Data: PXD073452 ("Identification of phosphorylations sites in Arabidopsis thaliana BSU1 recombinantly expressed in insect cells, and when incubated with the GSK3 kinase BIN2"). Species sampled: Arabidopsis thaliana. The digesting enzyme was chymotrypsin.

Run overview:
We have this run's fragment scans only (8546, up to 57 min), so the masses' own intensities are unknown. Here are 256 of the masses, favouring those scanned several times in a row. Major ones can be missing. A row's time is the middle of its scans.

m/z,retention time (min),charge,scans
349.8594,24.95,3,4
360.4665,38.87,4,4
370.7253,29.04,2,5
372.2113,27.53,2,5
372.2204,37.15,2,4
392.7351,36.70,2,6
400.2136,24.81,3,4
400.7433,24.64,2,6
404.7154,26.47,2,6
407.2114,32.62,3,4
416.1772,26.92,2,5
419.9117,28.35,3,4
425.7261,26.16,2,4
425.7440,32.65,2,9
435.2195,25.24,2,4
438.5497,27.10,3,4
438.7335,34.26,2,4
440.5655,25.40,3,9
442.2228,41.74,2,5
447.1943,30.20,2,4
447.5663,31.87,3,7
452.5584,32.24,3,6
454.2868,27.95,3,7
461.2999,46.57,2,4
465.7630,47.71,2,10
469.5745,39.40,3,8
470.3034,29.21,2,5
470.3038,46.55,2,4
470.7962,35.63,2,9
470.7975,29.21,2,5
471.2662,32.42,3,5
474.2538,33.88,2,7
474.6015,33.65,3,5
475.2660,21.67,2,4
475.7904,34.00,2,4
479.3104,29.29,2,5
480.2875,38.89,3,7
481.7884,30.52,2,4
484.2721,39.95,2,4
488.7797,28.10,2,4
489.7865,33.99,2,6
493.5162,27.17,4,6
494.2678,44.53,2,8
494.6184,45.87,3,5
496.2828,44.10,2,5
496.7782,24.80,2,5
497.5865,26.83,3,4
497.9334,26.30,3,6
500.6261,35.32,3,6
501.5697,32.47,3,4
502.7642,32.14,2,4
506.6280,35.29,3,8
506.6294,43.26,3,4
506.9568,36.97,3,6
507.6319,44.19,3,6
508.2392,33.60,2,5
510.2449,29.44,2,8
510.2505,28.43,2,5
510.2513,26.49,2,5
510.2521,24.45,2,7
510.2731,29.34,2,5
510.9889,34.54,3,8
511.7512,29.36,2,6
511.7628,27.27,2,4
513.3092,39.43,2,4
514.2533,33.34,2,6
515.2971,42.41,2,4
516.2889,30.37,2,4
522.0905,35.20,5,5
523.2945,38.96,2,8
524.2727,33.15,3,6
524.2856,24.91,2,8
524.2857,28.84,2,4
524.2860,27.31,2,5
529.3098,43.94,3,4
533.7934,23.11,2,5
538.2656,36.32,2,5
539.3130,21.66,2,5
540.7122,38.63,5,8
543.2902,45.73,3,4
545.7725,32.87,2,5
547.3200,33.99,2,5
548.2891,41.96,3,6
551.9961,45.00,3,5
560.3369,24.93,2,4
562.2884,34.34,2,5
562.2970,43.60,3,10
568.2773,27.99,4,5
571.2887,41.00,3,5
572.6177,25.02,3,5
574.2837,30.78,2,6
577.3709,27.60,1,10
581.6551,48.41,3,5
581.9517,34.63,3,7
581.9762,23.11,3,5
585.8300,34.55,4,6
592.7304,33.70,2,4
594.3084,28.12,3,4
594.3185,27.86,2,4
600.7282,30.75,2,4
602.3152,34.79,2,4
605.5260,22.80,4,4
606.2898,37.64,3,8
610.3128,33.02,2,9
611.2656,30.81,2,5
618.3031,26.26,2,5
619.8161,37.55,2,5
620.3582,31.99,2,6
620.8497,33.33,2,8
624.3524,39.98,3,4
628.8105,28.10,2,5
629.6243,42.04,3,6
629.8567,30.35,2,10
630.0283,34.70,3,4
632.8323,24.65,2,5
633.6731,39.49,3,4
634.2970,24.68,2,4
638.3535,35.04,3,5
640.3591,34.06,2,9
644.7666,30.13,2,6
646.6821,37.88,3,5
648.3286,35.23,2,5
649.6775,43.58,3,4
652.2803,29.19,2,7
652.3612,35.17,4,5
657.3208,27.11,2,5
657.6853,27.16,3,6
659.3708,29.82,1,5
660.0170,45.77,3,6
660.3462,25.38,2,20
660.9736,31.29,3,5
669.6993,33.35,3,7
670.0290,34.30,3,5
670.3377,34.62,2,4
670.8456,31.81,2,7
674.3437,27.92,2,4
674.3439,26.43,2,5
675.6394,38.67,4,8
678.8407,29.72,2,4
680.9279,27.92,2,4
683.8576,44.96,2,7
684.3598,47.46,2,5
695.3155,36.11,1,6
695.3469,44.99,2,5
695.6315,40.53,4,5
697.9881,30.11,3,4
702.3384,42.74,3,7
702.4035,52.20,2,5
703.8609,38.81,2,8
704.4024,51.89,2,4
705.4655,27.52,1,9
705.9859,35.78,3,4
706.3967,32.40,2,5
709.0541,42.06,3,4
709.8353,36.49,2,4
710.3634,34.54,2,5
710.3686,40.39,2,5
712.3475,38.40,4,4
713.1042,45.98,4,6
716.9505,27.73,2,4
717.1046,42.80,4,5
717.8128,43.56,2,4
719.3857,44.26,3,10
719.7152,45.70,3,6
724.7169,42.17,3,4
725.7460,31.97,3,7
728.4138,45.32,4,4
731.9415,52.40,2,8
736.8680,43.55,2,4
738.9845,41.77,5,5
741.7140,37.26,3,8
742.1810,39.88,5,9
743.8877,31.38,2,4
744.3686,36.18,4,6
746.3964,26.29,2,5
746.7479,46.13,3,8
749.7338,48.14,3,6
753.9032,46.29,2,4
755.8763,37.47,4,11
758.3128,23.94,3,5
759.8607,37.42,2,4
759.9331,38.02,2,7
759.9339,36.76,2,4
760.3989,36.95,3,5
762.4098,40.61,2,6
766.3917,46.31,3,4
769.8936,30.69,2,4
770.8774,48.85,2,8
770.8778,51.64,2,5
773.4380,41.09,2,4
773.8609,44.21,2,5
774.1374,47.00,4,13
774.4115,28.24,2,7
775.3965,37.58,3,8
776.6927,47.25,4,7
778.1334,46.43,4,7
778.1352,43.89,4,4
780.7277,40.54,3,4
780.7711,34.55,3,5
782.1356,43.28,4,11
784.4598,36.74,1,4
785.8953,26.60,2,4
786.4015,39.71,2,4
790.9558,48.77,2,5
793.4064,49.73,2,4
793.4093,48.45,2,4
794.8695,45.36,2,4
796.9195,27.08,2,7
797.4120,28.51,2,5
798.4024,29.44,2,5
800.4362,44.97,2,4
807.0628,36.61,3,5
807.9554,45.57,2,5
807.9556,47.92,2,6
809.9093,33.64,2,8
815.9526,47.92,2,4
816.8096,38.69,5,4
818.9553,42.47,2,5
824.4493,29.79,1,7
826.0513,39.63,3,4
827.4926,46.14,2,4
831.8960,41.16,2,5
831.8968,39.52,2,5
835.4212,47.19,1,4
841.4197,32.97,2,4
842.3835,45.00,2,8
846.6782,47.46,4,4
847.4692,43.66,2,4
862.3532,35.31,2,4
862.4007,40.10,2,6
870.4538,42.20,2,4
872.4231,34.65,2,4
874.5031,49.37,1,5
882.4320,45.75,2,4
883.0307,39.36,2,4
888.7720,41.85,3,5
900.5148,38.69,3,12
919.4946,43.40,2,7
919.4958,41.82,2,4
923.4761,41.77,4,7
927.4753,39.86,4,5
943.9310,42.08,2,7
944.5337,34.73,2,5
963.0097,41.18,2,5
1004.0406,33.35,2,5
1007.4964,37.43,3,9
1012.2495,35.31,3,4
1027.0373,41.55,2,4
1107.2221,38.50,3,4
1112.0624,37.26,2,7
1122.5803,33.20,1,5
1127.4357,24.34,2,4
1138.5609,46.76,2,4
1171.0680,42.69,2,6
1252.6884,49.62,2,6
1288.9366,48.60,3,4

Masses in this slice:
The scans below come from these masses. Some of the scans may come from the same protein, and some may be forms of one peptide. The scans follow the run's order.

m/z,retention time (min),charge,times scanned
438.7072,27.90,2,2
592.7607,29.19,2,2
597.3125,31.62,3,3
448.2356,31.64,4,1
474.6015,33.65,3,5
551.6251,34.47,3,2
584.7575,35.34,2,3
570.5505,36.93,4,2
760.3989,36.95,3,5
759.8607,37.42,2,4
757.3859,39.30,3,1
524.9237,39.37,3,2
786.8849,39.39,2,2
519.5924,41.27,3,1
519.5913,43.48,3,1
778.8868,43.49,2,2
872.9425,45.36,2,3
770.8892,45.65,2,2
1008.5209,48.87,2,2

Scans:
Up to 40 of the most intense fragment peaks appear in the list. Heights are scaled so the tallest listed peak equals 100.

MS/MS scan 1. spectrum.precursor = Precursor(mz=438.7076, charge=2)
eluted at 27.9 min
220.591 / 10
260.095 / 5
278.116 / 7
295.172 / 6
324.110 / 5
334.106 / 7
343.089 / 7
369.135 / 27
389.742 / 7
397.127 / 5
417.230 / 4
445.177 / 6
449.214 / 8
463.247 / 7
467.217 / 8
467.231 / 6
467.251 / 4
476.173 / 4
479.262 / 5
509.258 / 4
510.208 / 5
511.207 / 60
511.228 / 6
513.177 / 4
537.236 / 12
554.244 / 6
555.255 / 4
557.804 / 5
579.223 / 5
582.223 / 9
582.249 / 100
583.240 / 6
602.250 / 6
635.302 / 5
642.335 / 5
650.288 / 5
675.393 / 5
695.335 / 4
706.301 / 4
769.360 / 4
Labelled peaks: y2 = 295.172, b3 = 369.135, b4^2+ = 220.591, b5 = 511.207, b6 = 582.249, b7 = 695.335
Likeliest peptide: AC[+57.0215]HAAALY
Estimated probability: 99%
Other candidates: none in contention
Source protein: Serine/threonine-protein phosphatase BSU1 (BSU1, Q9LR78)

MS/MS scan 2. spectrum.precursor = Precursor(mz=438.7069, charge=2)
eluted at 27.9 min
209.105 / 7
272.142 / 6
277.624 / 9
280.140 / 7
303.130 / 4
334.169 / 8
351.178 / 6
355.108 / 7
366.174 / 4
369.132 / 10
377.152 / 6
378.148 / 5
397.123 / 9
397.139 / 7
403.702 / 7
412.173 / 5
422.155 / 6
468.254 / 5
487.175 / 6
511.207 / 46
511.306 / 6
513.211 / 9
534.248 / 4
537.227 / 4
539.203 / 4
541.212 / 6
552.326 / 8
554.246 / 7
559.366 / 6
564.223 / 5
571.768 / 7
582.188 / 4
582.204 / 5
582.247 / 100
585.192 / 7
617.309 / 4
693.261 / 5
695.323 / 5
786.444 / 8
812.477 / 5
The same precursor as scan 1 and at about the same time. The peaks in common include scan 1's b3, b5, b6 and b7.
Labelled peaks: b3 = 369.132, b5 = 511.207, b6 = 582.247, b7 = 695.323, b4-H2O = 422.155, internal-HA = 209.105, internal-HAA = 280.140, internal-HAAA = 351.178
Likeliest peptide: AC[+57.0215]HAAALY
Estimated probability: 90%
Other candidates: none in contention
Source protein: Serine/threonine-protein phosphatase BSU1 (BSU1, Q9LR78)

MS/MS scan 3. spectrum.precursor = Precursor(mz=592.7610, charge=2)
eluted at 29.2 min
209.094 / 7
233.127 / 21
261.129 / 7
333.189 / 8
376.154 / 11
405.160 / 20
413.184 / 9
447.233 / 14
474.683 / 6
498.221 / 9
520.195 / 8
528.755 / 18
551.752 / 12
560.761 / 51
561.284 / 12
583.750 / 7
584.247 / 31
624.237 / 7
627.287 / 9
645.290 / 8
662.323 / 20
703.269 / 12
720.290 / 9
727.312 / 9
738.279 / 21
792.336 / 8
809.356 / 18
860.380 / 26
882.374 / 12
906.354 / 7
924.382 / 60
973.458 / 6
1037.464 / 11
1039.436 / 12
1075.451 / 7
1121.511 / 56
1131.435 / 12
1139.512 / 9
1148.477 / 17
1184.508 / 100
Labelled peaks: y2 = 333.189, y3 = 447.233, y4 = 561.284, y5 = 662.323, y6 = 809.356, y7 = 924.382, y8 = 1037.464, b2 = 261.129, b3 = 376.154, b5 = 624.237, b6 = 738.279, y5-NH3 = 645.290, y6-NH3 = 792.336, y7-CH4SO = 860.380, a2 = 233.127, parent-H2O^2+ = 583.750, parent-NH3^2+ = 584.247, parent = 1184.508
Likeliest peptide: M[+15.9949]LDM[+15.9949]TNNKW
Estimated probability: 99%
Other candidates: none in contention
Source protein: Serine/threonine-protein phosphatase BSU1 (BSU1, Q9LR78)

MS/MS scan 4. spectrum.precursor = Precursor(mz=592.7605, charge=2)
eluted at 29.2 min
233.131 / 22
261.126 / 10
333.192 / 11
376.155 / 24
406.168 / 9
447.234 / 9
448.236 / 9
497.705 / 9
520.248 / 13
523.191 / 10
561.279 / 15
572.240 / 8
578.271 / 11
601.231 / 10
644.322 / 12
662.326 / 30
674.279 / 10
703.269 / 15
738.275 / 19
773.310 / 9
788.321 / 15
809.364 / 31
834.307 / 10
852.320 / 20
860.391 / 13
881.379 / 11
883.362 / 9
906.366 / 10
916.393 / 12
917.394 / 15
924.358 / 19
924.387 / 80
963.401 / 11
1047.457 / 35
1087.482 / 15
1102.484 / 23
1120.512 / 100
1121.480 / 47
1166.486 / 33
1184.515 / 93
The same precursor as scan 3 and at about the same time. Recurring here: that scan's b3, b6, y2, y3, y4, y5, y6 and y7.
Labelled peaks: y2 = 333.192, y3 = 447.234, y4 = 561.279, y5 = 662.326, y6 = 809.364, y7 = 924.387, b2 = 261.126, b3 = 376.155, b4 = 523.191, b6 = 738.275, b7 = 852.320, y5-H2O = 644.322, y7-CH4SO = 860.391, y7-H2O = 906.366, b6-CH4SO = 674.279, b7-CH4SO = 788.321, b7-H2O = 834.307, b8-NH3 = 963.401, a2 = 233.131, parent = 1184.515
Likeliest peptide: M[+15.9949]LDM[+15.9949]TNNKW
Estimated probability: 99%
Other candidates: none in contention
Source protein: Serine/threonine-protein phosphatase BSU1 (BSU1, Q9LR78)

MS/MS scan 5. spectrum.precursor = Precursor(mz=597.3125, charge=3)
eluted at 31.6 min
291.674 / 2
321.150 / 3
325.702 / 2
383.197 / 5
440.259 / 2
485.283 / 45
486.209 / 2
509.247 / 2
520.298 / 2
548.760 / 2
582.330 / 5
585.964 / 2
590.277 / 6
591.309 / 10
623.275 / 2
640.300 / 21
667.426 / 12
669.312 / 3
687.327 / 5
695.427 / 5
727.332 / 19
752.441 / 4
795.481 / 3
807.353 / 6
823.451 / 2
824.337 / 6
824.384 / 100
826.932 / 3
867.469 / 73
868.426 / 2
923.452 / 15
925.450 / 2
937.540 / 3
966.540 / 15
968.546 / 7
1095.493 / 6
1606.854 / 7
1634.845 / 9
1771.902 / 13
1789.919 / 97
Labelled peaks: y5 = 640.300, y6 = 727.332, y7 = 824.384, y8 = 923.452, y10 = 1095.493, b4 = 485.283, b5^2+ = 291.674, b6 = 695.427, b7 = 752.441, b8 = 867.469, b9 = 966.540, b15 = 1634.845, y5-NH3 = 623.275, y7-NH3 = 807.353, a6 = 667.426, a15 = 1606.854, parent-H2O^3+ = 591.309, parent = 1789.919, internal-PSPRAC[+57.0215] = 669.312
Likeliest peptide: TRLNPIGDVPSPRAC[+57.0215]H
Estimated probability: 99%
Other candidates: none in contention
Source protein: Serine/threonine-protein phosphatase BSU1 (BSU1, Q9LR78)

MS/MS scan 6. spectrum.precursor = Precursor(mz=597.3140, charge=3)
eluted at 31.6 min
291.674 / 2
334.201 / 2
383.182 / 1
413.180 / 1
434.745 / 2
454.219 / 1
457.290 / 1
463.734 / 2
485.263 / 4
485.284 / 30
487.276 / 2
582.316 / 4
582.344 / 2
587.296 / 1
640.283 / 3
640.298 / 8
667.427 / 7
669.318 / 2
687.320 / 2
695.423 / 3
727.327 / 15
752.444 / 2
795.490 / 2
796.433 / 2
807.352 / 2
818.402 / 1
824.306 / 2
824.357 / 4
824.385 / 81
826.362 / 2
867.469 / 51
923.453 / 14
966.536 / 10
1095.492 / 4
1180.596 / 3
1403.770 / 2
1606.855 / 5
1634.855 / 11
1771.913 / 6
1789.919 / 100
The same precursor as scan 5 and at about the same time. Recurring here: that scan's b8, b9, b15, y5, y6, y7, y8 and y10.
Labelled peaks: y5 = 640.298, y6 = 727.327, y7 = 824.385, y8 = 923.453, y10 = 1095.492, b4 = 485.284, b5 = 582.344, b5^2+ = 291.674, b6 = 695.423, b7 = 752.444, b8 = 867.469, b9 = 966.536, b13 = 1403.770, b15 = 1634.855, y7-NH3 = 807.352, a4 = 457.290, a6 = 667.427, a15 = 1606.855, parent = 1789.919, internal-PSPRAC[+57.0215] = 669.318
Likeliest peptide: TRLNPIGDVPSPRAC[+57.0215]H
Estimated probability: 99%
Other candidates: none in contention
Source protein: Serine/threonine-protein phosphatase BSU1 (BSU1, Q9LR78)

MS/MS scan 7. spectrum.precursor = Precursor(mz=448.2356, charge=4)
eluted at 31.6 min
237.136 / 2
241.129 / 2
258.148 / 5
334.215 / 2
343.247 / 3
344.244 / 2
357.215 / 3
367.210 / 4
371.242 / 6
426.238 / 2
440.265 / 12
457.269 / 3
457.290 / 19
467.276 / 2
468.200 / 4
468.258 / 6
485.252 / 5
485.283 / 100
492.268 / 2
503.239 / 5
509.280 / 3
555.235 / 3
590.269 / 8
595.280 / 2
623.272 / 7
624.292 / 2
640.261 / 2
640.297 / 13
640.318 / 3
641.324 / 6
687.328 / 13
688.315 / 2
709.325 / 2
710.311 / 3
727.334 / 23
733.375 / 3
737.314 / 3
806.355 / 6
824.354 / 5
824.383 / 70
The same neutral mass as scan 5, at another charge and at about the same time. The peaks in common include that scan's b4, y5, y6 and y7.
Labelled peaks: y5 = 640.297, y6 = 727.334, y7 = 824.383, b3 = 371.242, b4 = 485.283, b14^3+ = 492.268, y5-NH3 = 623.272, y6-H2O = 709.325, y6-NH3 = 710.311, b2-NH3 = 241.129, b4-H2O = 467.276, b4-NH3 = 468.258, a3 = 343.247, a4 = 457.290, internal-PSPRA = 509.280
Likeliest peptide: TRLNPIGDVPSPRAC[+57.0215]H
Estimated probability: 90%
Other candidates: none in contention
Source protein: Serine/threonine-protein phosphatase BSU1 (BSU1, Q9LR78)

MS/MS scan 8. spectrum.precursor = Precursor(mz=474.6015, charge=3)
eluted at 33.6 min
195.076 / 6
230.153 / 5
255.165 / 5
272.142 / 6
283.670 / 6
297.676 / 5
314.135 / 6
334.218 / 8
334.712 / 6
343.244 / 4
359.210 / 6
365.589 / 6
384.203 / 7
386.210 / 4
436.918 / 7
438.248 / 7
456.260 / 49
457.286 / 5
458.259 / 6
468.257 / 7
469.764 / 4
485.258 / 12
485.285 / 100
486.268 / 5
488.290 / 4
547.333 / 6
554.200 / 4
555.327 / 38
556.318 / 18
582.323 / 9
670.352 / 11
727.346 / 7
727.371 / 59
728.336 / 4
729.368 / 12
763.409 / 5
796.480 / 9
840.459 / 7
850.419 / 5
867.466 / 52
Relative to scan 7, the neutral mass is about 368.13 Da lighter. The peaks in common include scan 7's b4. Moved by the same mass: scan 7's y6 to 359.210 (y3 here), y7 to 456.260 (y4 here).
Labelled peaks: y3 = 359.210, y4 = 456.260, y5 = 555.327, y6 = 670.352, y7 = 727.371, y8 = 840.459, b4 = 485.285, b8 = 867.466, y4-H2O = 438.248, b4-NH3 = 468.257, a3 = 343.244, a4 = 457.286
Likeliest peptide: TRLNPIGDVPSPR
Estimated probability: 99%
Other candidates: none in contention
Source protein: Serine/threonine-protein phosphatase BSU1 (BSU1, Q9LR78)

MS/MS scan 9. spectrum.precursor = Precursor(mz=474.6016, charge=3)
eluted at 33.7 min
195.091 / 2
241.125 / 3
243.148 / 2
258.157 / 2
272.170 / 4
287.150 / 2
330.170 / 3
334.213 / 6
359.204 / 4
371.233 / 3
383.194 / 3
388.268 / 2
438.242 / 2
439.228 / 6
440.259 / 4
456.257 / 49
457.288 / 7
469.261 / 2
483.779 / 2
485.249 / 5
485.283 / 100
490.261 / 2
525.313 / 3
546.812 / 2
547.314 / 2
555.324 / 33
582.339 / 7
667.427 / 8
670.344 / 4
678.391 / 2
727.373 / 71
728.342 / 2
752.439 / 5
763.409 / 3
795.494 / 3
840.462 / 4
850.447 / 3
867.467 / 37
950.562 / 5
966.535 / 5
The same precursor as scan 8 and at about the same time. The peaks in common include scan 8's b4, b8, y3, y4, y5, y6, y7 and y8.
Labelled peaks: y2 = 272.170, y3 = 359.204, y4 = 456.257, y5 = 555.324, y6 = 670.344, y7 = 727.373, y8 = 840.462, y9^2+ = 469.261, b2 = 258.157, b4 = 485.283, b4^2+ = 243.148, b5 = 582.339, b7 = 752.439, b8 = 867.467, b9 = 966.535, b9^2+ = 483.779, y4-H2O = 438.242, y4-NH3 = 439.228, b6-NH3 = 678.391, b8-NH3 = 850.447, a4 = 457.288, internal-PIGD = 383.194
Likeliest peptide: TRLNPIGDVPSPR
Estimated probability: 99%
Other candidates: none in contention
Source protein: Serine/threonine-protein phosphatase BSU1 (BSU1, Q9LR78)

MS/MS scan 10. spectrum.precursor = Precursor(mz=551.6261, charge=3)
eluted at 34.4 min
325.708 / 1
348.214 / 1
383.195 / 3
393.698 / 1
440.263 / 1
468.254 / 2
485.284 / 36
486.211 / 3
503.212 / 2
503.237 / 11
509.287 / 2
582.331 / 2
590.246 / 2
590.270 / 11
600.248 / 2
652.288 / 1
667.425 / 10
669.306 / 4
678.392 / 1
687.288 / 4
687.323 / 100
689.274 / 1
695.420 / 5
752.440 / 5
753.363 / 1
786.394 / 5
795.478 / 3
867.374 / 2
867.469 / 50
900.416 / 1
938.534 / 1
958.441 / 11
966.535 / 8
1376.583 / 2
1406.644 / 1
Compared with scan 7, the neutral mass is about 137.06 Da lighter. The peaks in common include that scan's b4. Shifted by that mass: scan 7's y5 to 503.237 (y4 here), y6 to 590.270 (y5 here), y7 to 687.323 (y6 here).
Labelled peaks: y4 = 503.237, y5 = 590.270, y6 = 687.323, y7 = 786.394, y7^2+ = 393.698, y9 = 958.441, b4 = 485.284, b5 = 582.331, b6 = 695.420, b6^2+ = 348.214, b7 = 752.440, b8 = 867.469, b9 = 966.535, y4-NH3 = 486.211, y6-H2O = 669.306, b4-NH3 = 468.254, b6-NH3 = 678.392, a6 = 667.425, a9 = 938.534, internal-PIGD = 383.195
Likeliest peptide: TRLNPIGDVPSPRAC[+57.0215]
Estimated probability: 99%
Other candidates: none in contention
Source protein: Serine/threonine-protein phosphatase BSU1 (BSU1, Q9LR78)

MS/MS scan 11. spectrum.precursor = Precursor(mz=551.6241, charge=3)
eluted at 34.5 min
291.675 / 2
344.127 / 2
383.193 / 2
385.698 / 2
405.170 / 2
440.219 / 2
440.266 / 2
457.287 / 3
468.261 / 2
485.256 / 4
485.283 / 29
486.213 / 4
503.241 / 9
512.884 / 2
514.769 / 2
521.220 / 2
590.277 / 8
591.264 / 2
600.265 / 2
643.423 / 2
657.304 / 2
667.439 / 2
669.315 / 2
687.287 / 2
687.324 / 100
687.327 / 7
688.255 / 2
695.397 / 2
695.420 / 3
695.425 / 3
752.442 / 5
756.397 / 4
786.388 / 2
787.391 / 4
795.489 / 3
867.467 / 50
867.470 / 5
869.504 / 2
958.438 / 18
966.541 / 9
The same precursor as scan 10 and at about the same time. Shared peaks include scan 10's b7, b8, b9, y4, y5, y6, y7 and y9.
Labelled peaks: y4 = 503.241, y5 = 590.277, y6 = 687.324, y7 = 786.388, y9 = 958.438, b4 = 485.283, b5^2+ = 291.675, b6 = 695.420, b7 = 752.442, b8 = 867.470, b9 = 966.541, y4-NH3 = 486.213, y6-H2O = 669.315, b4-NH3 = 468.261, a4 = 457.287, internal-PIGD = 383.193
Likeliest peptide: TRLNPIGDVPSPRAC[+57.0215]
Estimated probability: 99%
Other candidates: none in contention
Source protein: Serine/threonine-protein phosphatase BSU1 (BSU1, Q9LR78)

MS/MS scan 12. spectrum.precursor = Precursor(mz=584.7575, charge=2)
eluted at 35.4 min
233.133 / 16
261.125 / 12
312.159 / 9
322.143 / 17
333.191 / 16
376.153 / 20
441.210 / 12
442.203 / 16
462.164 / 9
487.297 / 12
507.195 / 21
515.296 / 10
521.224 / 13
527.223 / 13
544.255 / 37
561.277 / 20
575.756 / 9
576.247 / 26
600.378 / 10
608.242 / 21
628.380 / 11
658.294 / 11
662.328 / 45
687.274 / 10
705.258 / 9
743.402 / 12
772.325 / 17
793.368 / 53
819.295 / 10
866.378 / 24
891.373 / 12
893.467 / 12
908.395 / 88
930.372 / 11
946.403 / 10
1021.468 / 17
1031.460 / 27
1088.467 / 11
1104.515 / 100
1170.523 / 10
Against scan 4, the neutral mass is about 16.01 Da lighter. Shared peaks include that scan's b2, b3, y2, y4 and y5. Shifted by that mass: scan 4's b4 to 507.195, y6 to 793.368, y7 to 908.395.
Labelled peaks: y2 = 333.191, y4 = 561.277, y5 = 662.328, y6 = 793.368, y7 = 908.395, y8 = 1021.468, b2 = 261.125, b3 = 376.153, b4 = 507.195, b5 = 608.242, y4-NH3 = 544.255, y7-NH3 = 891.373, b6-NH3 = 705.258, b7-CH4SO = 772.325, b7-NH3 = 819.295, b8-H2O = 946.403, a2 = 233.133, parent-H2O^2+ = 575.756, parent-NH3^2+ = 576.247, internal-DMTN = 462.164
Likeliest peptide: M[+15.9949]LDMTNNKW
Estimated probability: 90%
Other candidates: none in contention
Source protein: Serine/threonine-protein phosphatase BSU1 (BSU1, Q9LR78)

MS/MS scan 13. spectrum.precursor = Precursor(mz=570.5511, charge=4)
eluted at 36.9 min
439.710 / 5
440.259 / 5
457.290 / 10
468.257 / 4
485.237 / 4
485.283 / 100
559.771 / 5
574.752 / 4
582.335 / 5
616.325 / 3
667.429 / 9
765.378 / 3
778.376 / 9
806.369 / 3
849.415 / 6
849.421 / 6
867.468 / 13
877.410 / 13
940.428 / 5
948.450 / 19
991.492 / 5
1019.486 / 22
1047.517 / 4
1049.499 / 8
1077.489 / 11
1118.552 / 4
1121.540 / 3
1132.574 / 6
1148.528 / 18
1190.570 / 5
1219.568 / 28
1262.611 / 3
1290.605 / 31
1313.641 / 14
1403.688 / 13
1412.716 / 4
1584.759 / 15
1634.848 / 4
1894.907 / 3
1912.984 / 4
Compared with scan 6, this peptide measures about 489.26 Da heavier. The peaks in common include that scan's b4, b5, b8 and b15. Shifted by that mass: that scan's y7 to 1313.641 (y12 here), y8 to 1412.716 (y13 here), y10 to 1584.759 (y15 here).
Labelled peaks: y12 = 1313.641, y13 = 1412.716, y15 = 1584.759, y16^2+ = 849.421, b4 = 485.283, b5 = 582.335, b8 = 867.468, b15 = 1634.848, b4-NH3 = 468.257, a4 = 457.290
Likeliest peptide: TRLNPIGDVPSPRAC[+57.0215]HAAALY
Estimated probability: 90%
Other candidates: none in contention
Source protein: Serine/threonine-protein phosphatase BSU1 (BSU1, Q9LR78)

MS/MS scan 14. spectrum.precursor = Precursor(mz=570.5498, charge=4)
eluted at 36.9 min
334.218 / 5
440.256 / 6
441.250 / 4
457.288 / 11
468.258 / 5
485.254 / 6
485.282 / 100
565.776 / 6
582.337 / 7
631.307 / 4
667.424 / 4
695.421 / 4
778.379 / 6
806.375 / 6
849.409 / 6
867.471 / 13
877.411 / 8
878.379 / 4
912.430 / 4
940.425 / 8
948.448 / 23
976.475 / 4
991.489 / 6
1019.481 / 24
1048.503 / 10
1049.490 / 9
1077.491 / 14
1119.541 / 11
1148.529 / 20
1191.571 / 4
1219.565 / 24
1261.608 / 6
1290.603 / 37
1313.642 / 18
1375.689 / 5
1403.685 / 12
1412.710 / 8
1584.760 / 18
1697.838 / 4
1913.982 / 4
The same precursor as scan 13 and at about the same time. Shared peaks include that scan's b4, b5, b8, y12, y13 and y15.
Labelled peaks: y12 = 1313.642, y13 = 1412.710, y15 = 1584.760, y16 = 1697.838, b4 = 485.282, b5 = 582.337, b6 = 695.421, b8 = 867.471, b18 = 1913.982, b4-NH3 = 468.258, a4 = 457.288, a6 = 667.424
Likeliest peptide: TRLNPIGDVPSPRAC[+57.0215]HAAALY
Estimated probability: 90%
Other candidates: none in contention
Source protein: Serine/threonine-protein phosphatase BSU1 (BSU1, Q9LR78)

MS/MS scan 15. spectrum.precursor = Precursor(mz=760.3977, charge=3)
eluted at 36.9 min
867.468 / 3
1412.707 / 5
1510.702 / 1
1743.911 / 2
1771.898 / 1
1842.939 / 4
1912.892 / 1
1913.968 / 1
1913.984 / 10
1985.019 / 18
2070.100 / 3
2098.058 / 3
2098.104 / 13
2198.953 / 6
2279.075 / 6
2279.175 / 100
Same neutral mass as scan 14, in a different charge state and at about the same time. Shared peaks include that scan's b8, b18 and y13.
Labelled peaks: y13 = 1412.707, b8 = 867.468, b16 = 1771.898, b17 = 1842.939, b18 = 1913.984, b19 = 1985.019, b20 = 2098.104, y14-NH3 = 1510.702, a16 = 1743.911, a20 = 2070.100, parent = 2279.175
Likeliest peptide: TRLNPIGDVPSPRAC[+57.0215]HAAALY
Estimated probability: 90%
Other candidates: none in contention
Source protein: Serine/threonine-protein phosphatase BSU1 (BSU1, Q9LR78)

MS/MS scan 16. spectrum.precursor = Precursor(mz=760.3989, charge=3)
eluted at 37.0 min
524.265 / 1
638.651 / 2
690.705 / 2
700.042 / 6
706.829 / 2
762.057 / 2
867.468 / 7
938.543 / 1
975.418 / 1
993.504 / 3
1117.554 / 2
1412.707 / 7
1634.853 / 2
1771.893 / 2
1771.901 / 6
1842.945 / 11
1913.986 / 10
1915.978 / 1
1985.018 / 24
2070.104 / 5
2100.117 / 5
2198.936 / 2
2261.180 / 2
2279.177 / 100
Same neutral mass as scan 13, at another charge and at about the same time. Shared peaks include that scan's b8, b15 and y13.
Labelled peaks: y13 = 1412.707, b8 = 867.468, b15 = 1634.853, b16 = 1771.901, b17 = 1842.945, b18 = 1913.986, b19 = 1985.018, parent = 2279.177
Likeliest peptide: TRLNPIGDVPSPRAC[+57.0215]HAAALY
Estimated probability: 90%
Other candidates: none in contention
Source protein: Serine/threonine-protein phosphatase BSU1 (BSU1, Q9LR78)

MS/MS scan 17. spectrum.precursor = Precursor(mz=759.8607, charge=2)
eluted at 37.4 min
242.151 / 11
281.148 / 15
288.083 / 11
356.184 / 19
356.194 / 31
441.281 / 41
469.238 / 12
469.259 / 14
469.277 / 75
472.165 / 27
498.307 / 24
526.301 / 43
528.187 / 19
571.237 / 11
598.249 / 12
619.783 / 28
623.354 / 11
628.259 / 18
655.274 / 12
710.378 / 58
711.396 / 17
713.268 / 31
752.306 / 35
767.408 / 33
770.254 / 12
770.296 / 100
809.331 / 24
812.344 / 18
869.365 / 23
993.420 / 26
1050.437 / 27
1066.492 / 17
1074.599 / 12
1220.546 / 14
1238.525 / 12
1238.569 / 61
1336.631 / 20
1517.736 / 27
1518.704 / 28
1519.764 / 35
Labelled peaks: y2 = 281.148, y7 = 752.306, y8 = 809.331, y10 = 993.420, y11 = 1050.437, y13 = 1220.546, b2 = 242.151, b4 = 356.194, b5 = 469.277, b6 = 526.301, b7 = 623.354, b8 = 710.378, b9 = 767.408, b14 = 1238.569, a5 = 441.281, a6 = 498.307, parent = 1518.704, internal-DGD = 288.083, internal-PSDGD = 472.165, internal-PSDGDV = 571.237
Likeliest peptide: IQGGIGPSGPSDGDVY
Estimated probability: 99%
Other candidates: none in contention
Source protein: Serine/threonine-protein phosphatase BSU1 (BSU1, Q9LR78)

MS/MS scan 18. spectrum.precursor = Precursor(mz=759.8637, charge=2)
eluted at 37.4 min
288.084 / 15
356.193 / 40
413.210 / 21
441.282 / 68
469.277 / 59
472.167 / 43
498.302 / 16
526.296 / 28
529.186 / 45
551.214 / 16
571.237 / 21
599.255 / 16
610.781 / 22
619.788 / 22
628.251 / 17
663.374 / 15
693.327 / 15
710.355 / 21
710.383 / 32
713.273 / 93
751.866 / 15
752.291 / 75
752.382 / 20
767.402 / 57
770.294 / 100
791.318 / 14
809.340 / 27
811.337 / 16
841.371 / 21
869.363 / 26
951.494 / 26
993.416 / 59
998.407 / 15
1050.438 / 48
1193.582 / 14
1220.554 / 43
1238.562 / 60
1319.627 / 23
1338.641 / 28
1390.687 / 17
Same precursor as scan 17 and at about the same time. The peaks in common include scan 17's b6, b8, b9, b14, y8, y10, y11 and y13.
Labelled peaks: y8 = 809.340, y10 = 993.416, y11 = 1050.438, y13 = 1220.554, b4 = 356.193, b5 = 469.277, b6 = 526.296, b8 = 710.383, b9 = 767.402, b11 = 951.494, b14 = 1238.562, y8-H2O = 791.318, b15-H2O = 1319.627, a5 = 441.282, a6 = 498.302, internal-DGD = 288.084, internal-PSDGD = 472.167, internal-PSDGDV = 571.237
Likeliest peptide: IQGGIGPSGPSDGDVY
Estimated probability: 99%
Other candidates: none in contention
Source protein: Serine/threonine-protein phosphatase BSU1 (BSU1, Q9LR78)

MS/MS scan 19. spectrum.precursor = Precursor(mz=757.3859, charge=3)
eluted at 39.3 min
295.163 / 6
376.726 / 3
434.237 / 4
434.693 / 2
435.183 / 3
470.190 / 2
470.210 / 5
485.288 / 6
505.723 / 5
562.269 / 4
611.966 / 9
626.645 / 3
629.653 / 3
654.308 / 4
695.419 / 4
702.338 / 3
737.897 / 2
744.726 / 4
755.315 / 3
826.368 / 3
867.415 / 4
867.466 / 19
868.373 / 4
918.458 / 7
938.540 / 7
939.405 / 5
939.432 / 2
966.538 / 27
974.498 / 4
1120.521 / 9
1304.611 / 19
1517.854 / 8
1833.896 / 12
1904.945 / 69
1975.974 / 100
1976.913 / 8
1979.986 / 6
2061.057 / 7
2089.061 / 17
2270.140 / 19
Compared with scan 14, the neutral mass is about 9.03 Da lighter. Shared peaks include that scan's b4, b6 and b8. Shifted by that mass: that scan's b18 to 1904.945, y12 to 1304.611.
Labelled peaks: y2 = 295.163, y10 = 1120.521, y12 = 1304.611, y13^2+ = 702.338, b4 = 485.288, b6 = 695.419, b7^2+ = 376.726, b8 = 867.466, b8^2+ = 434.237, b9 = 966.538, b17 = 1833.896, b18 = 1904.945, b19 = 1975.974, b20 = 2089.061, a9 = 938.540, a20 = 2061.057, parent = 2270.140
Likeliest peptide: TRLNPIGDVPSPRAC[+47.9847]HAAALY
Estimated probability: 80%
Other candidates: none in contention
Source protein: Serine/threonine-protein phosphatase BSU1 (BSU1, Q9LR78), if the peptide is right

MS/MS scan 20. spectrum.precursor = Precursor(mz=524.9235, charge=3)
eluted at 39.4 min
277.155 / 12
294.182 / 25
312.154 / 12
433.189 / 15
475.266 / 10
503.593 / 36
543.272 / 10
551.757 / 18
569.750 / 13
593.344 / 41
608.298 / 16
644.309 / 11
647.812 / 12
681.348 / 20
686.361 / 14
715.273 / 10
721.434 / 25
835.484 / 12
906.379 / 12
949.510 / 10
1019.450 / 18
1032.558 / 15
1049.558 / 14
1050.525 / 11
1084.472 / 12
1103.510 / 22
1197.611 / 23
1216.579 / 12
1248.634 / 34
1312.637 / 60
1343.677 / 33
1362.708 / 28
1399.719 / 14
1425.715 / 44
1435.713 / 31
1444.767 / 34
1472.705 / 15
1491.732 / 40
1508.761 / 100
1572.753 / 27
Against scan 3, the neutral mass is about 388.24 Da heavier. Shifted by that mass: that scan's y2 to 721.434 (y5 here), y3 to 835.484 (y6 here), y4 to 949.510 (y7 here), y6 to 1197.611 (y9 here), y7 to 1312.637 (y10 here).
Labelled peaks: y2 = 294.182, y4 = 593.344, y5 = 721.434, y6 = 835.484, y7 = 949.510, y7^2+ = 475.266, y9 = 1197.611, y10 = 1312.637, y11 = 1425.715, y2-NH3 = 277.155, y8-H2O = 1032.558, y10-CH4SO = 1248.634, y10-H2O^2+ = 647.812, b3-CH4SO = 312.154, b11-CH4SO = 1343.677, parent-CH4SO^3+ = 503.593, parent = 1572.753
Likeliest peptide: M[+15.9949]LDM[+15.9949]TNNKWIKF
Estimated probability: 99%
Other candidates: none in contention
Source protein: Serine/threonine-protein phosphatase BSU1 (BSU1, Q9LR78)

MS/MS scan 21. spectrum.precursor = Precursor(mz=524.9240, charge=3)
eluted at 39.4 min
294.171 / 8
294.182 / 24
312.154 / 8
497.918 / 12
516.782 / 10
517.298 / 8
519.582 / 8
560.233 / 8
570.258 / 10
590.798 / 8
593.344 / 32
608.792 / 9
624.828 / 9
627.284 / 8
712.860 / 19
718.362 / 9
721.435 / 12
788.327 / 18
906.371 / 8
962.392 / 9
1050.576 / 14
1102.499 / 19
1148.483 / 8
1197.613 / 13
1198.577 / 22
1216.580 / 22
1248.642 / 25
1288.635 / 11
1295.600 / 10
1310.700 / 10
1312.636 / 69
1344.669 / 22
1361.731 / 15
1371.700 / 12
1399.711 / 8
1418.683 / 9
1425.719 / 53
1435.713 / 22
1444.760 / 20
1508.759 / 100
The same precursor as scan 20 and at about the same time. The peaks in common include scan 20's y2, y4, y5, y9, y10 and y11.
Labelled peaks: y2 = 294.182, y4 = 593.344, y5 = 721.435, y8 = 1050.576, y9 = 1197.613, y10 = 1312.636, y11 = 1425.719, y8-H2O^2+ = 516.782, y9-NH3^2+ = 590.798, y10-CH4SO = 1248.642, y10-NH3 = 1295.600, b3-CH4SO = 312.154, b7-CH4SO = 788.327, b9-CH4SO = 1102.499, b9-H2O = 1148.483
Likeliest peptide: M[+15.9949]LDM[+15.9949]TNNKWIKF
Estimated probability: 99%
Other candidates: none in contention
Source protein: Serine/threonine-protein phosphatase BSU1 (BSU1, Q9LR78)

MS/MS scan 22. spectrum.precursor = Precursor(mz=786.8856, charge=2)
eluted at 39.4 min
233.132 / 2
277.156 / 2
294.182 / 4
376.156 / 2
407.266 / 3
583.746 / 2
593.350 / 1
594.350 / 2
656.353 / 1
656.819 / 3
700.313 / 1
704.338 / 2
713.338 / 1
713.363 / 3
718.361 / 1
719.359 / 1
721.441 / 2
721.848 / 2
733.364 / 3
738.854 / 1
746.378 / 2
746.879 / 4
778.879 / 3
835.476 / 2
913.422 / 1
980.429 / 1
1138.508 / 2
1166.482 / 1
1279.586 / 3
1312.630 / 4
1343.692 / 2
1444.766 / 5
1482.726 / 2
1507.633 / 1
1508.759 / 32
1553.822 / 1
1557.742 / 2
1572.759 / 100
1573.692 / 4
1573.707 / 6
Same neutral mass as scan 21, at another charge and at about the same time. Shared peaks include that scan's y2, y4, y5 and y10.
Labelled peaks: y2 = 294.182, y3 = 407.266, y4 = 593.350, y5 = 721.441, y6 = 835.476, y10 = 1312.630, y10^2+ = 656.819, y11^2+ = 713.363, b3 = 376.156, b8 = 980.429, b9 = 1166.482, b9^2+ = 583.746, b10 = 1279.586, b11^2+ = 704.338, y2-NH3 = 277.156, a2 = 233.132, a9 = 1138.508, parent = 1572.759
Likeliest peptide: M[+15.9949]LDM[+15.9949]TNNKWIKF
Estimated probability: 99%
Other candidates: none in contention
Source protein: Serine/threonine-protein phosphatase BSU1 (BSU1, Q9LR78)

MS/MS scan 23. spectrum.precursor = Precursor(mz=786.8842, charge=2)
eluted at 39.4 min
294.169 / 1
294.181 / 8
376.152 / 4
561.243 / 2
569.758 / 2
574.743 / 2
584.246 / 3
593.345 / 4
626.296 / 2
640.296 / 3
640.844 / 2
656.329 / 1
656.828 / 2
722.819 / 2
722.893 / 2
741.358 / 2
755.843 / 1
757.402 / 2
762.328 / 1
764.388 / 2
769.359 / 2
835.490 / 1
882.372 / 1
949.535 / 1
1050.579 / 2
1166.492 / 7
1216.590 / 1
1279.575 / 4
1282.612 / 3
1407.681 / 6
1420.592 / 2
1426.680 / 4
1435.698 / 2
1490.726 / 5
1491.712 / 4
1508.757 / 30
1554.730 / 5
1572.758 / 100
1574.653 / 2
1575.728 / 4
Same precursor as scan 22 and at about the same time. Recurring here: scan 22's b3, b9, b10, y2, y4, y6 and y10^2+.
Labelled peaks: y2 = 294.181, y4 = 593.345, y6 = 835.490, y7 = 949.535, y8 = 1050.579, y10^2+ = 656.828, b3 = 376.152, b9 = 1166.492, b10 = 1279.575, b10^2+ = 640.296, b11 = 1407.681, b9-H2O^2+ = 574.743, parent = 1572.758
Likeliest peptide: M[+15.9949]LDM[+15.9949]TNNKWIKF
Estimated probability: 99%
Other candidates: none in contention
Source protein: Serine/threonine-protein phosphatase BSU1 (BSU1, Q9LR78)

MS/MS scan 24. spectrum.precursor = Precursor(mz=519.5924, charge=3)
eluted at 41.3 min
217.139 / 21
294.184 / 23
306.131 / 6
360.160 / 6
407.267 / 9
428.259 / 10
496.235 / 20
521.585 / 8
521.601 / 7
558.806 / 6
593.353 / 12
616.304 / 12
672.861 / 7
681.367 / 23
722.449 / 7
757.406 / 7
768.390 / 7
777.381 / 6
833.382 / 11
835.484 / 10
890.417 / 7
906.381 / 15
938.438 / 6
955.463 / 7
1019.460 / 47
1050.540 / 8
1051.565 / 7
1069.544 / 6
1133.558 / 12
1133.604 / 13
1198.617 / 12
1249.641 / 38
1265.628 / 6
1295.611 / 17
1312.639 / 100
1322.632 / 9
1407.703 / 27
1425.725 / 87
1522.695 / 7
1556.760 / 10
Relative to scan 20, this peptide measures about 15.99 Da lighter. Shared peaks include scan 20's y2, y4, y6, y10 and y11.
Labelled peaks: y2 = 294.184, y3 = 407.267, y4 = 593.353, y6 = 835.484, y10 = 1312.639, y11 = 1425.725, b3 = 360.160, y10-NH3 = 1295.611, y11-H2O = 1407.703, a2 = 217.139, parent = 1556.760
Likeliest peptide: MLDM[+15.9949]TNNKWIKF
Estimated probability: 98%
Other candidates: none in contention
Source protein: Serine/threonine-protein phosphatase BSU1 (BSU1, Q9LR78)

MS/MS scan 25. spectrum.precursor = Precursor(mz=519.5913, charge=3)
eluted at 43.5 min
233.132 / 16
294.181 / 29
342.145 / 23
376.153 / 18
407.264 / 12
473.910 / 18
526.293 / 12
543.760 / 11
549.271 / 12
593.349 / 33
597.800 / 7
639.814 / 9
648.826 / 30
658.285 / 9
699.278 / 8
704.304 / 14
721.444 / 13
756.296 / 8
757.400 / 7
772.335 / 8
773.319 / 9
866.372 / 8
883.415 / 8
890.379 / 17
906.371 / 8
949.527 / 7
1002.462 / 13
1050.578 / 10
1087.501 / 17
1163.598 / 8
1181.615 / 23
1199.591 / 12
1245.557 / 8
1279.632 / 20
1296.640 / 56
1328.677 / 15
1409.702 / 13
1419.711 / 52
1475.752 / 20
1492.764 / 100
The same precursor as scan 24, but 2 min later. A modification may sit on another residue here, which would move the fragments between the two sites. Shared peaks include that scan's y2, y3 and y4.
Labelled peaks: y2 = 294.181, y3 = 407.264, y4 = 593.349, y5 = 721.444, y7 = 949.527, y8 = 1050.578, y9 = 1181.615, y10 = 1296.640, y10^2+ = 648.826, y11 = 1409.702, b3 = 376.153, y9-H2O = 1163.598, y10-NH3 = 1279.632, y10-H2O^2+ = 639.814, b6-CH4SO = 658.285, b7-CH4SO = 772.335, b10-CH4SO = 1199.591, b10-H2O = 1245.557, a2 = 233.132
Likeliest peptide: M[+15.9949]LDMTNNKWIKF
Estimated probability: 99%
Other candidates: none in contention
Source protein: Serine/threonine-protein phosphatase BSU1 (BSU1, Q9LR78)

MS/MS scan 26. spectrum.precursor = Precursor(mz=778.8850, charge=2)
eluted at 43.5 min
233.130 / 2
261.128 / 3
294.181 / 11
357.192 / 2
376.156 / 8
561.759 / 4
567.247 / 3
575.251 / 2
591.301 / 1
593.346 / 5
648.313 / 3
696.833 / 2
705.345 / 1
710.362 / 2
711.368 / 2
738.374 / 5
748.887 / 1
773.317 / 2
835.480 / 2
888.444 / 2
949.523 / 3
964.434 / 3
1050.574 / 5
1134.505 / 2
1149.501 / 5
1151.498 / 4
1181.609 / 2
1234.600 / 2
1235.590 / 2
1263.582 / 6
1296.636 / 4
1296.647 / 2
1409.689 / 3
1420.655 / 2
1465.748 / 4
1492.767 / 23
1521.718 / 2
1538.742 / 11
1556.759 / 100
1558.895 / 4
Same neutral mass as scan 24, at another charge, but 2 min later. A modification may sit on another residue here, which would move the fragments between the two sites. The peaks in common include scan 24's y2, y4 and y6.
Labelled peaks: y2 = 294.181, y4 = 593.346, y6 = 835.480, y7 = 949.523, y8 = 1050.574, y9 = 1181.609, y9^2+ = 591.301, y10 = 1296.636, b2 = 261.128, b3 = 376.156, b8 = 964.434, b10 = 1263.582, b9-NH3^2+ = 567.247, a2 = 233.130, a10 = 1235.590, parent = 1556.759
Likeliest peptide: M[+15.9949]LDMTNNKWIKF
Estimated probability: 99%
Other candidates: none in contention
Source protein: Serine/threonine-protein phosphatase BSU1 (BSU1, Q9LR78)

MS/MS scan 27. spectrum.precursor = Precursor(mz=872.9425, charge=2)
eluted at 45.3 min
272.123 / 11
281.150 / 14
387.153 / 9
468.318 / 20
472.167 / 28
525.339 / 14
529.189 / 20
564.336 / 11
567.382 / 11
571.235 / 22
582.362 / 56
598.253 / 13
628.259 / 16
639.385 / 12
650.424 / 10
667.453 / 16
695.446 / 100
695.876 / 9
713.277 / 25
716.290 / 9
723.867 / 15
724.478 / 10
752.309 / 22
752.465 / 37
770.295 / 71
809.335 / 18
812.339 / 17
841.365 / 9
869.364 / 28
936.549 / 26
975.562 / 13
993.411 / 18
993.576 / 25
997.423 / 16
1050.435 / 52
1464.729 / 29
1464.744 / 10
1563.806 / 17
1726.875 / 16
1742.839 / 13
Against scan 18, the neutral mass is about 226.16 Da heavier. The peaks in common include that scan's y8, y10 and y11. Moved by the same mass: scan 18's b4 to 582.362 (b6 here), b5 to 695.446 (b7 here), b6 to 752.465 (b8 here), b8 to 936.549 (b10 here), b9 to 993.576 (b11 here).
Labelled peaks: y2 = 281.150, y7 = 752.309, y8 = 809.335, y10 = 993.411, y11 = 1050.435, b4 = 468.318, b5 = 525.339, b6 = 582.362, b7 = 695.446, b8 = 752.465, b10 = 936.549, b11 = 993.576, b16 = 1464.729, b17 = 1563.806, b11-H2O = 975.562, a7 = 667.453, internal-GDV = 272.123, internal-DGDV = 387.153, internal-PSDGD = 472.167, internal-PSDGDV = 571.235
Likeliest peptide: ILIQGGIGPSGPSDGDVY
Estimated probability: 99%
Other candidates: none in contention
Source protein: Serine/threonine-protein phosphatase BSU1 (BSU1, Q9LR78)

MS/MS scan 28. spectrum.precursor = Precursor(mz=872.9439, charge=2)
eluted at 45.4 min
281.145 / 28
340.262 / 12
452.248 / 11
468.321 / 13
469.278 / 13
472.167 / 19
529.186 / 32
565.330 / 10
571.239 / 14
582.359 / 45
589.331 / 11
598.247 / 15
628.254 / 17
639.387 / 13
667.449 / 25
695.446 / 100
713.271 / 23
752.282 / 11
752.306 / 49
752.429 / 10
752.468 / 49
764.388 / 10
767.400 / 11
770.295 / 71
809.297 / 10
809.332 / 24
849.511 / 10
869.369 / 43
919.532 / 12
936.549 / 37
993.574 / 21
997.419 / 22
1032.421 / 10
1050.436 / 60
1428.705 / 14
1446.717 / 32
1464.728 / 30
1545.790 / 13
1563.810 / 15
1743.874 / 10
Same precursor as scan 27 and at about the same time. The peaks in common include that scan's b10, b11, b16, b17, y2, y7, y8 and y11.
Labelled peaks: y2 = 281.145, y7 = 752.306, y8 = 809.332, y11 = 1050.436, b3 = 340.262, b4 = 468.321, b6 = 582.359, b7 = 695.446, b8 = 752.468, b9 = 849.511, b10 = 936.549, b11 = 993.574, b16 = 1464.728, b17 = 1563.810, y11-H2O = 1032.421, b6-NH3 = 565.330, b10-NH3 = 919.532, b16-H2O = 1446.717, b17-H2O = 1545.790, a7 = 667.449, internal-PSDGD = 472.167, internal-PSDGDV = 571.239
Likeliest peptide: ILIQGGIGPSGPSDGDVY
Estimated probability: 99%
Other candidates: none in contention
Source protein: Serine/threonine-protein phosphatase BSU1 (BSU1, Q9LR78)

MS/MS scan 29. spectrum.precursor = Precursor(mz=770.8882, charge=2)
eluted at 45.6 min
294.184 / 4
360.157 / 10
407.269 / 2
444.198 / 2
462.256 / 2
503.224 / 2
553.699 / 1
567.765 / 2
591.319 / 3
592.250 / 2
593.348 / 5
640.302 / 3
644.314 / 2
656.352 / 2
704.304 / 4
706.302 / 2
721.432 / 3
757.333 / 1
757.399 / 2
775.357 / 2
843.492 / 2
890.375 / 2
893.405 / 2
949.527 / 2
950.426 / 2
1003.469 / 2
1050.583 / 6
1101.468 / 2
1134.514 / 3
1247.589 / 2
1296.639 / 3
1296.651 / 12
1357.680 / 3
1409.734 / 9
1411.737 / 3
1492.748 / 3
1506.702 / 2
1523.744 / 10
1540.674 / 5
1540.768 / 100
Compared with scan 25, the neutral mass is about 15.99 Da lighter. Shared peaks include that scan's y2, y3, y4, y5, y7, y8 and y10. Shifted by that mass: scan 25's b3 to 360.157.
Labelled peaks: y2 = 294.184, y3 = 407.269, y4 = 593.348, y5 = 721.432, y7 = 949.527, y8 = 1050.583, y9^2+ = 591.319, y10 = 1296.639, y11 = 1409.734, b3 = 360.157, b5 = 592.250, b6 = 706.302, b9 = 1134.514, b9^2+ = 567.765, b10 = 1247.589, y10-NH3^2+ = 640.302, b11-H2O = 1357.680, parent = 1540.768
Likeliest peptide: MLDMTNNKWIKF
Estimated probability: 99%
Other candidates: none in contention
Source protein: Serine/threonine-protein phosphatase BSU1 (BSU1, Q9LR78)

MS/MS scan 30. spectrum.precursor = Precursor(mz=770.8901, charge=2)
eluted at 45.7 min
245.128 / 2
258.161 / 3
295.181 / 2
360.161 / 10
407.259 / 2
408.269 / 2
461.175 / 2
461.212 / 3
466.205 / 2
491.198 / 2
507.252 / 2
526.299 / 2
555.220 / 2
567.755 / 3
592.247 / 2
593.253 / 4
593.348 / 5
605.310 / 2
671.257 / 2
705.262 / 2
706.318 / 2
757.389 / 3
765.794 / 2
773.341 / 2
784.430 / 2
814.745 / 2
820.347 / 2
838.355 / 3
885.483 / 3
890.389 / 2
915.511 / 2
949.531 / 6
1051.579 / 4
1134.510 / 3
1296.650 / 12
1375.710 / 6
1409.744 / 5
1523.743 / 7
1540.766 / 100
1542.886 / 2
The same precursor as scan 29 and at about the same time. The peaks in common include scan 29's b5, b9, b9^2+, y3, y4, y7, y10 and y11.
Labelled peaks: y3 = 407.259, y4 = 593.348, y7 = 949.531, y10 = 1296.650, y11 = 1409.744, b2 = 245.128, b3 = 360.161, b4 = 491.198, b5 = 592.247, b7 = 820.347, b9 = 1134.510, b9^2+ = 567.755, b11 = 1375.710, b8-NH3^2+ = 466.205, parent = 1540.766, internal-LDMT = 461.212
Likeliest peptide: MLDMTNNKWIKF
Estimated probability: 99%
Other candidates: none in contention
Source protein: Serine/threonine-protein phosphatase BSU1 (BSU1, Q9LR78)

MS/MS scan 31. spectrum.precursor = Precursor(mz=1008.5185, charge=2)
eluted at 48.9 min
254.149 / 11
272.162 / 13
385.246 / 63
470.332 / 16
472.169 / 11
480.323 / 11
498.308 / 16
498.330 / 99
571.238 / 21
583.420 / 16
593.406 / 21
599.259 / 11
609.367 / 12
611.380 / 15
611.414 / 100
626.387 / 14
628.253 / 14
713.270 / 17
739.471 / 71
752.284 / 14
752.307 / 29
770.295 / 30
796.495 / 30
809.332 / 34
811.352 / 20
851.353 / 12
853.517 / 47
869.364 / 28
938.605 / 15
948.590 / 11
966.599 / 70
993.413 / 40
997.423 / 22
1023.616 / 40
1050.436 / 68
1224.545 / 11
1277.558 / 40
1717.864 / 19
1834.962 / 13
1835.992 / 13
Relative to scan 28, the neutral mass is about 271.15 Da heavier. Shared peaks include that scan's y7, y8 and y11. Moved by the same mass: that scan's b3 to 611.414 (b6 here), b4 to 739.471 (b7 here), b6 to 853.517 (b9 here), b7 to 966.599 (b10 here), b8 to 1023.616 (b11 here).
Labelled peaks: y7 = 752.307, y8 = 809.332, y10 = 993.413, y11 = 1050.436, y14 = 1277.558, b3 = 272.162, b4 = 385.246, b5 = 498.330, b6 = 611.414, b7 = 739.471, b8 = 796.495, b9 = 853.517, b10 = 966.599, b11 = 1023.616, b20 = 1834.962, b3-H2O = 254.149, b5-H2O = 480.323, b6-H2O = 593.406, b10-H2O = 948.590, b19-H2O = 1717.864, a5 = 470.332, a6 = 583.420, a10 = 938.605, internal-PSDGD = 472.169, internal-PSDGDV = 571.238
Likeliest peptide: GTLILIQGGIGPSGPSDGDVY
Estimated probability: 99%
Other candidates: none in contention
Source protein: Serine/threonine-protein phosphatase BSU1 (BSU1, Q9LR78)

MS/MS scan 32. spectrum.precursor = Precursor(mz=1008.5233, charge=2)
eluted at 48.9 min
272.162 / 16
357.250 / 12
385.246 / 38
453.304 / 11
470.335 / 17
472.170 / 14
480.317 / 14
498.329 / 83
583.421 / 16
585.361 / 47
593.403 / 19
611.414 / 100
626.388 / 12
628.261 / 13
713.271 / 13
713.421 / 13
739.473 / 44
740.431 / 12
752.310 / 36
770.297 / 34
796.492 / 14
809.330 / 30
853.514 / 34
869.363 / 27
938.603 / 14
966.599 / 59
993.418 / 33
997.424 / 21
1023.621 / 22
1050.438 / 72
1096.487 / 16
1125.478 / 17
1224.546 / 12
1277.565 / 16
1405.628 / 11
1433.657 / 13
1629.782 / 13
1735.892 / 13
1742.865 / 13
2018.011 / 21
Same precursor as scan 31 and at about the same time. The peaks in common include that scan's b9, b10, b11, y7, y8, y10, y11 and y14.
Labelled peaks: y7 = 752.310, y8 = 809.330, y10 = 993.418, y11 = 1050.438, y14 = 1277.565, y15 = 1405.628, b3 = 272.162, b4 = 385.246, b5 = 498.329, b6 = 611.414, b7 = 739.473, b8 = 796.492, b9 = 853.514, b10 = 966.599, b11 = 1023.621, b19 = 1735.892, b5-H2O = 480.317, b6-H2O = 593.403, a4 = 357.250, a5 = 470.335, a6 = 583.421, a10 = 938.603, internal-PSDGD = 472.170
Likeliest peptide: GTLILIQGGIGPSGPSDGDVY
Estimated probability: 99%
Other candidates: none in contention
Source protein: Serine/threonine-protein phosphatase BSU1 (BSU1, Q9LR78)

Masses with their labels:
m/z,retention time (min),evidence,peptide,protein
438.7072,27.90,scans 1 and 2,AC[+57.0215]HAAALY,BSU1
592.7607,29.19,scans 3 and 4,M[+15.9949]LDM[+15.9949]TNNKW,BSU1
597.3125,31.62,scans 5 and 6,TRLNPIGDVPSPRAC[+57.0215]H,BSU1
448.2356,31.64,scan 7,TRLNPIGDVPSPRAC[+57.0215]H,BSU1
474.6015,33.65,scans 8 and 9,TRLNPIGDVPSPR,BSU1
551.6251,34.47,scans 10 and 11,TRLNPIGDVPSPRAC[+57.0215],BSU1
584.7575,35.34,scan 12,M[+15.9949]LDMTNNKW,BSU1
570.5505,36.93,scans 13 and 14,TRLNPIGDVPSPRAC[+57.0215]HAAALY,BSU1
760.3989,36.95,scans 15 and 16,TRLNPIGDVPSPRAC[+57.0215]HAAALY,BSU1
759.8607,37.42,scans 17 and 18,IQGGIGPSGPSDGDVY,BSU1
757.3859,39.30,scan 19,TRLNPIGDVPSPRAC[+47.9847]HAAALY (uncertain),"BSU1, if the peptide is right"
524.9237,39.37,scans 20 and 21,M[+15.9949]LDM[+15.9949]TNNKWIKF,BSU1
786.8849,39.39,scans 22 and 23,M[+15.9949]LDM[+15.9949]TNNKWIKF,BSU1
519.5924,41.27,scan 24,MLDM[+15.9949]TNNKWIKF,BSU1
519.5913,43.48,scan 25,M[+15.9949]LDMTNNKWIKF,BSU1
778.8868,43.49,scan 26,M[+15.9949]LDMTNNKWIKF,BSU1
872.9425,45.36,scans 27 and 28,ILIQGGIGPSGPSDGDVY,BSU1
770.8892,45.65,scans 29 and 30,MLDMTNNKWIKF,BSU1
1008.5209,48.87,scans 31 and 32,GTLILIQGGIGPSGPSDGDVY,BSU1

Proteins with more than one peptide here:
- Scans 1, 2, 3, 4, 5, 6, 7, 8, 9, 10, 11, 12, 13, 14, 15, 16, 17, 18, 20, 21, 22, 23, 24, 25, 26, 27, 28, 29, 30, 31 and 32: 10 peptides of Serine/threonine-protein phosphatase BSU1 (BSU1, Q9LR78). These scans cover residues 87-140 of its 793 residues. Scan 19 may belong here too.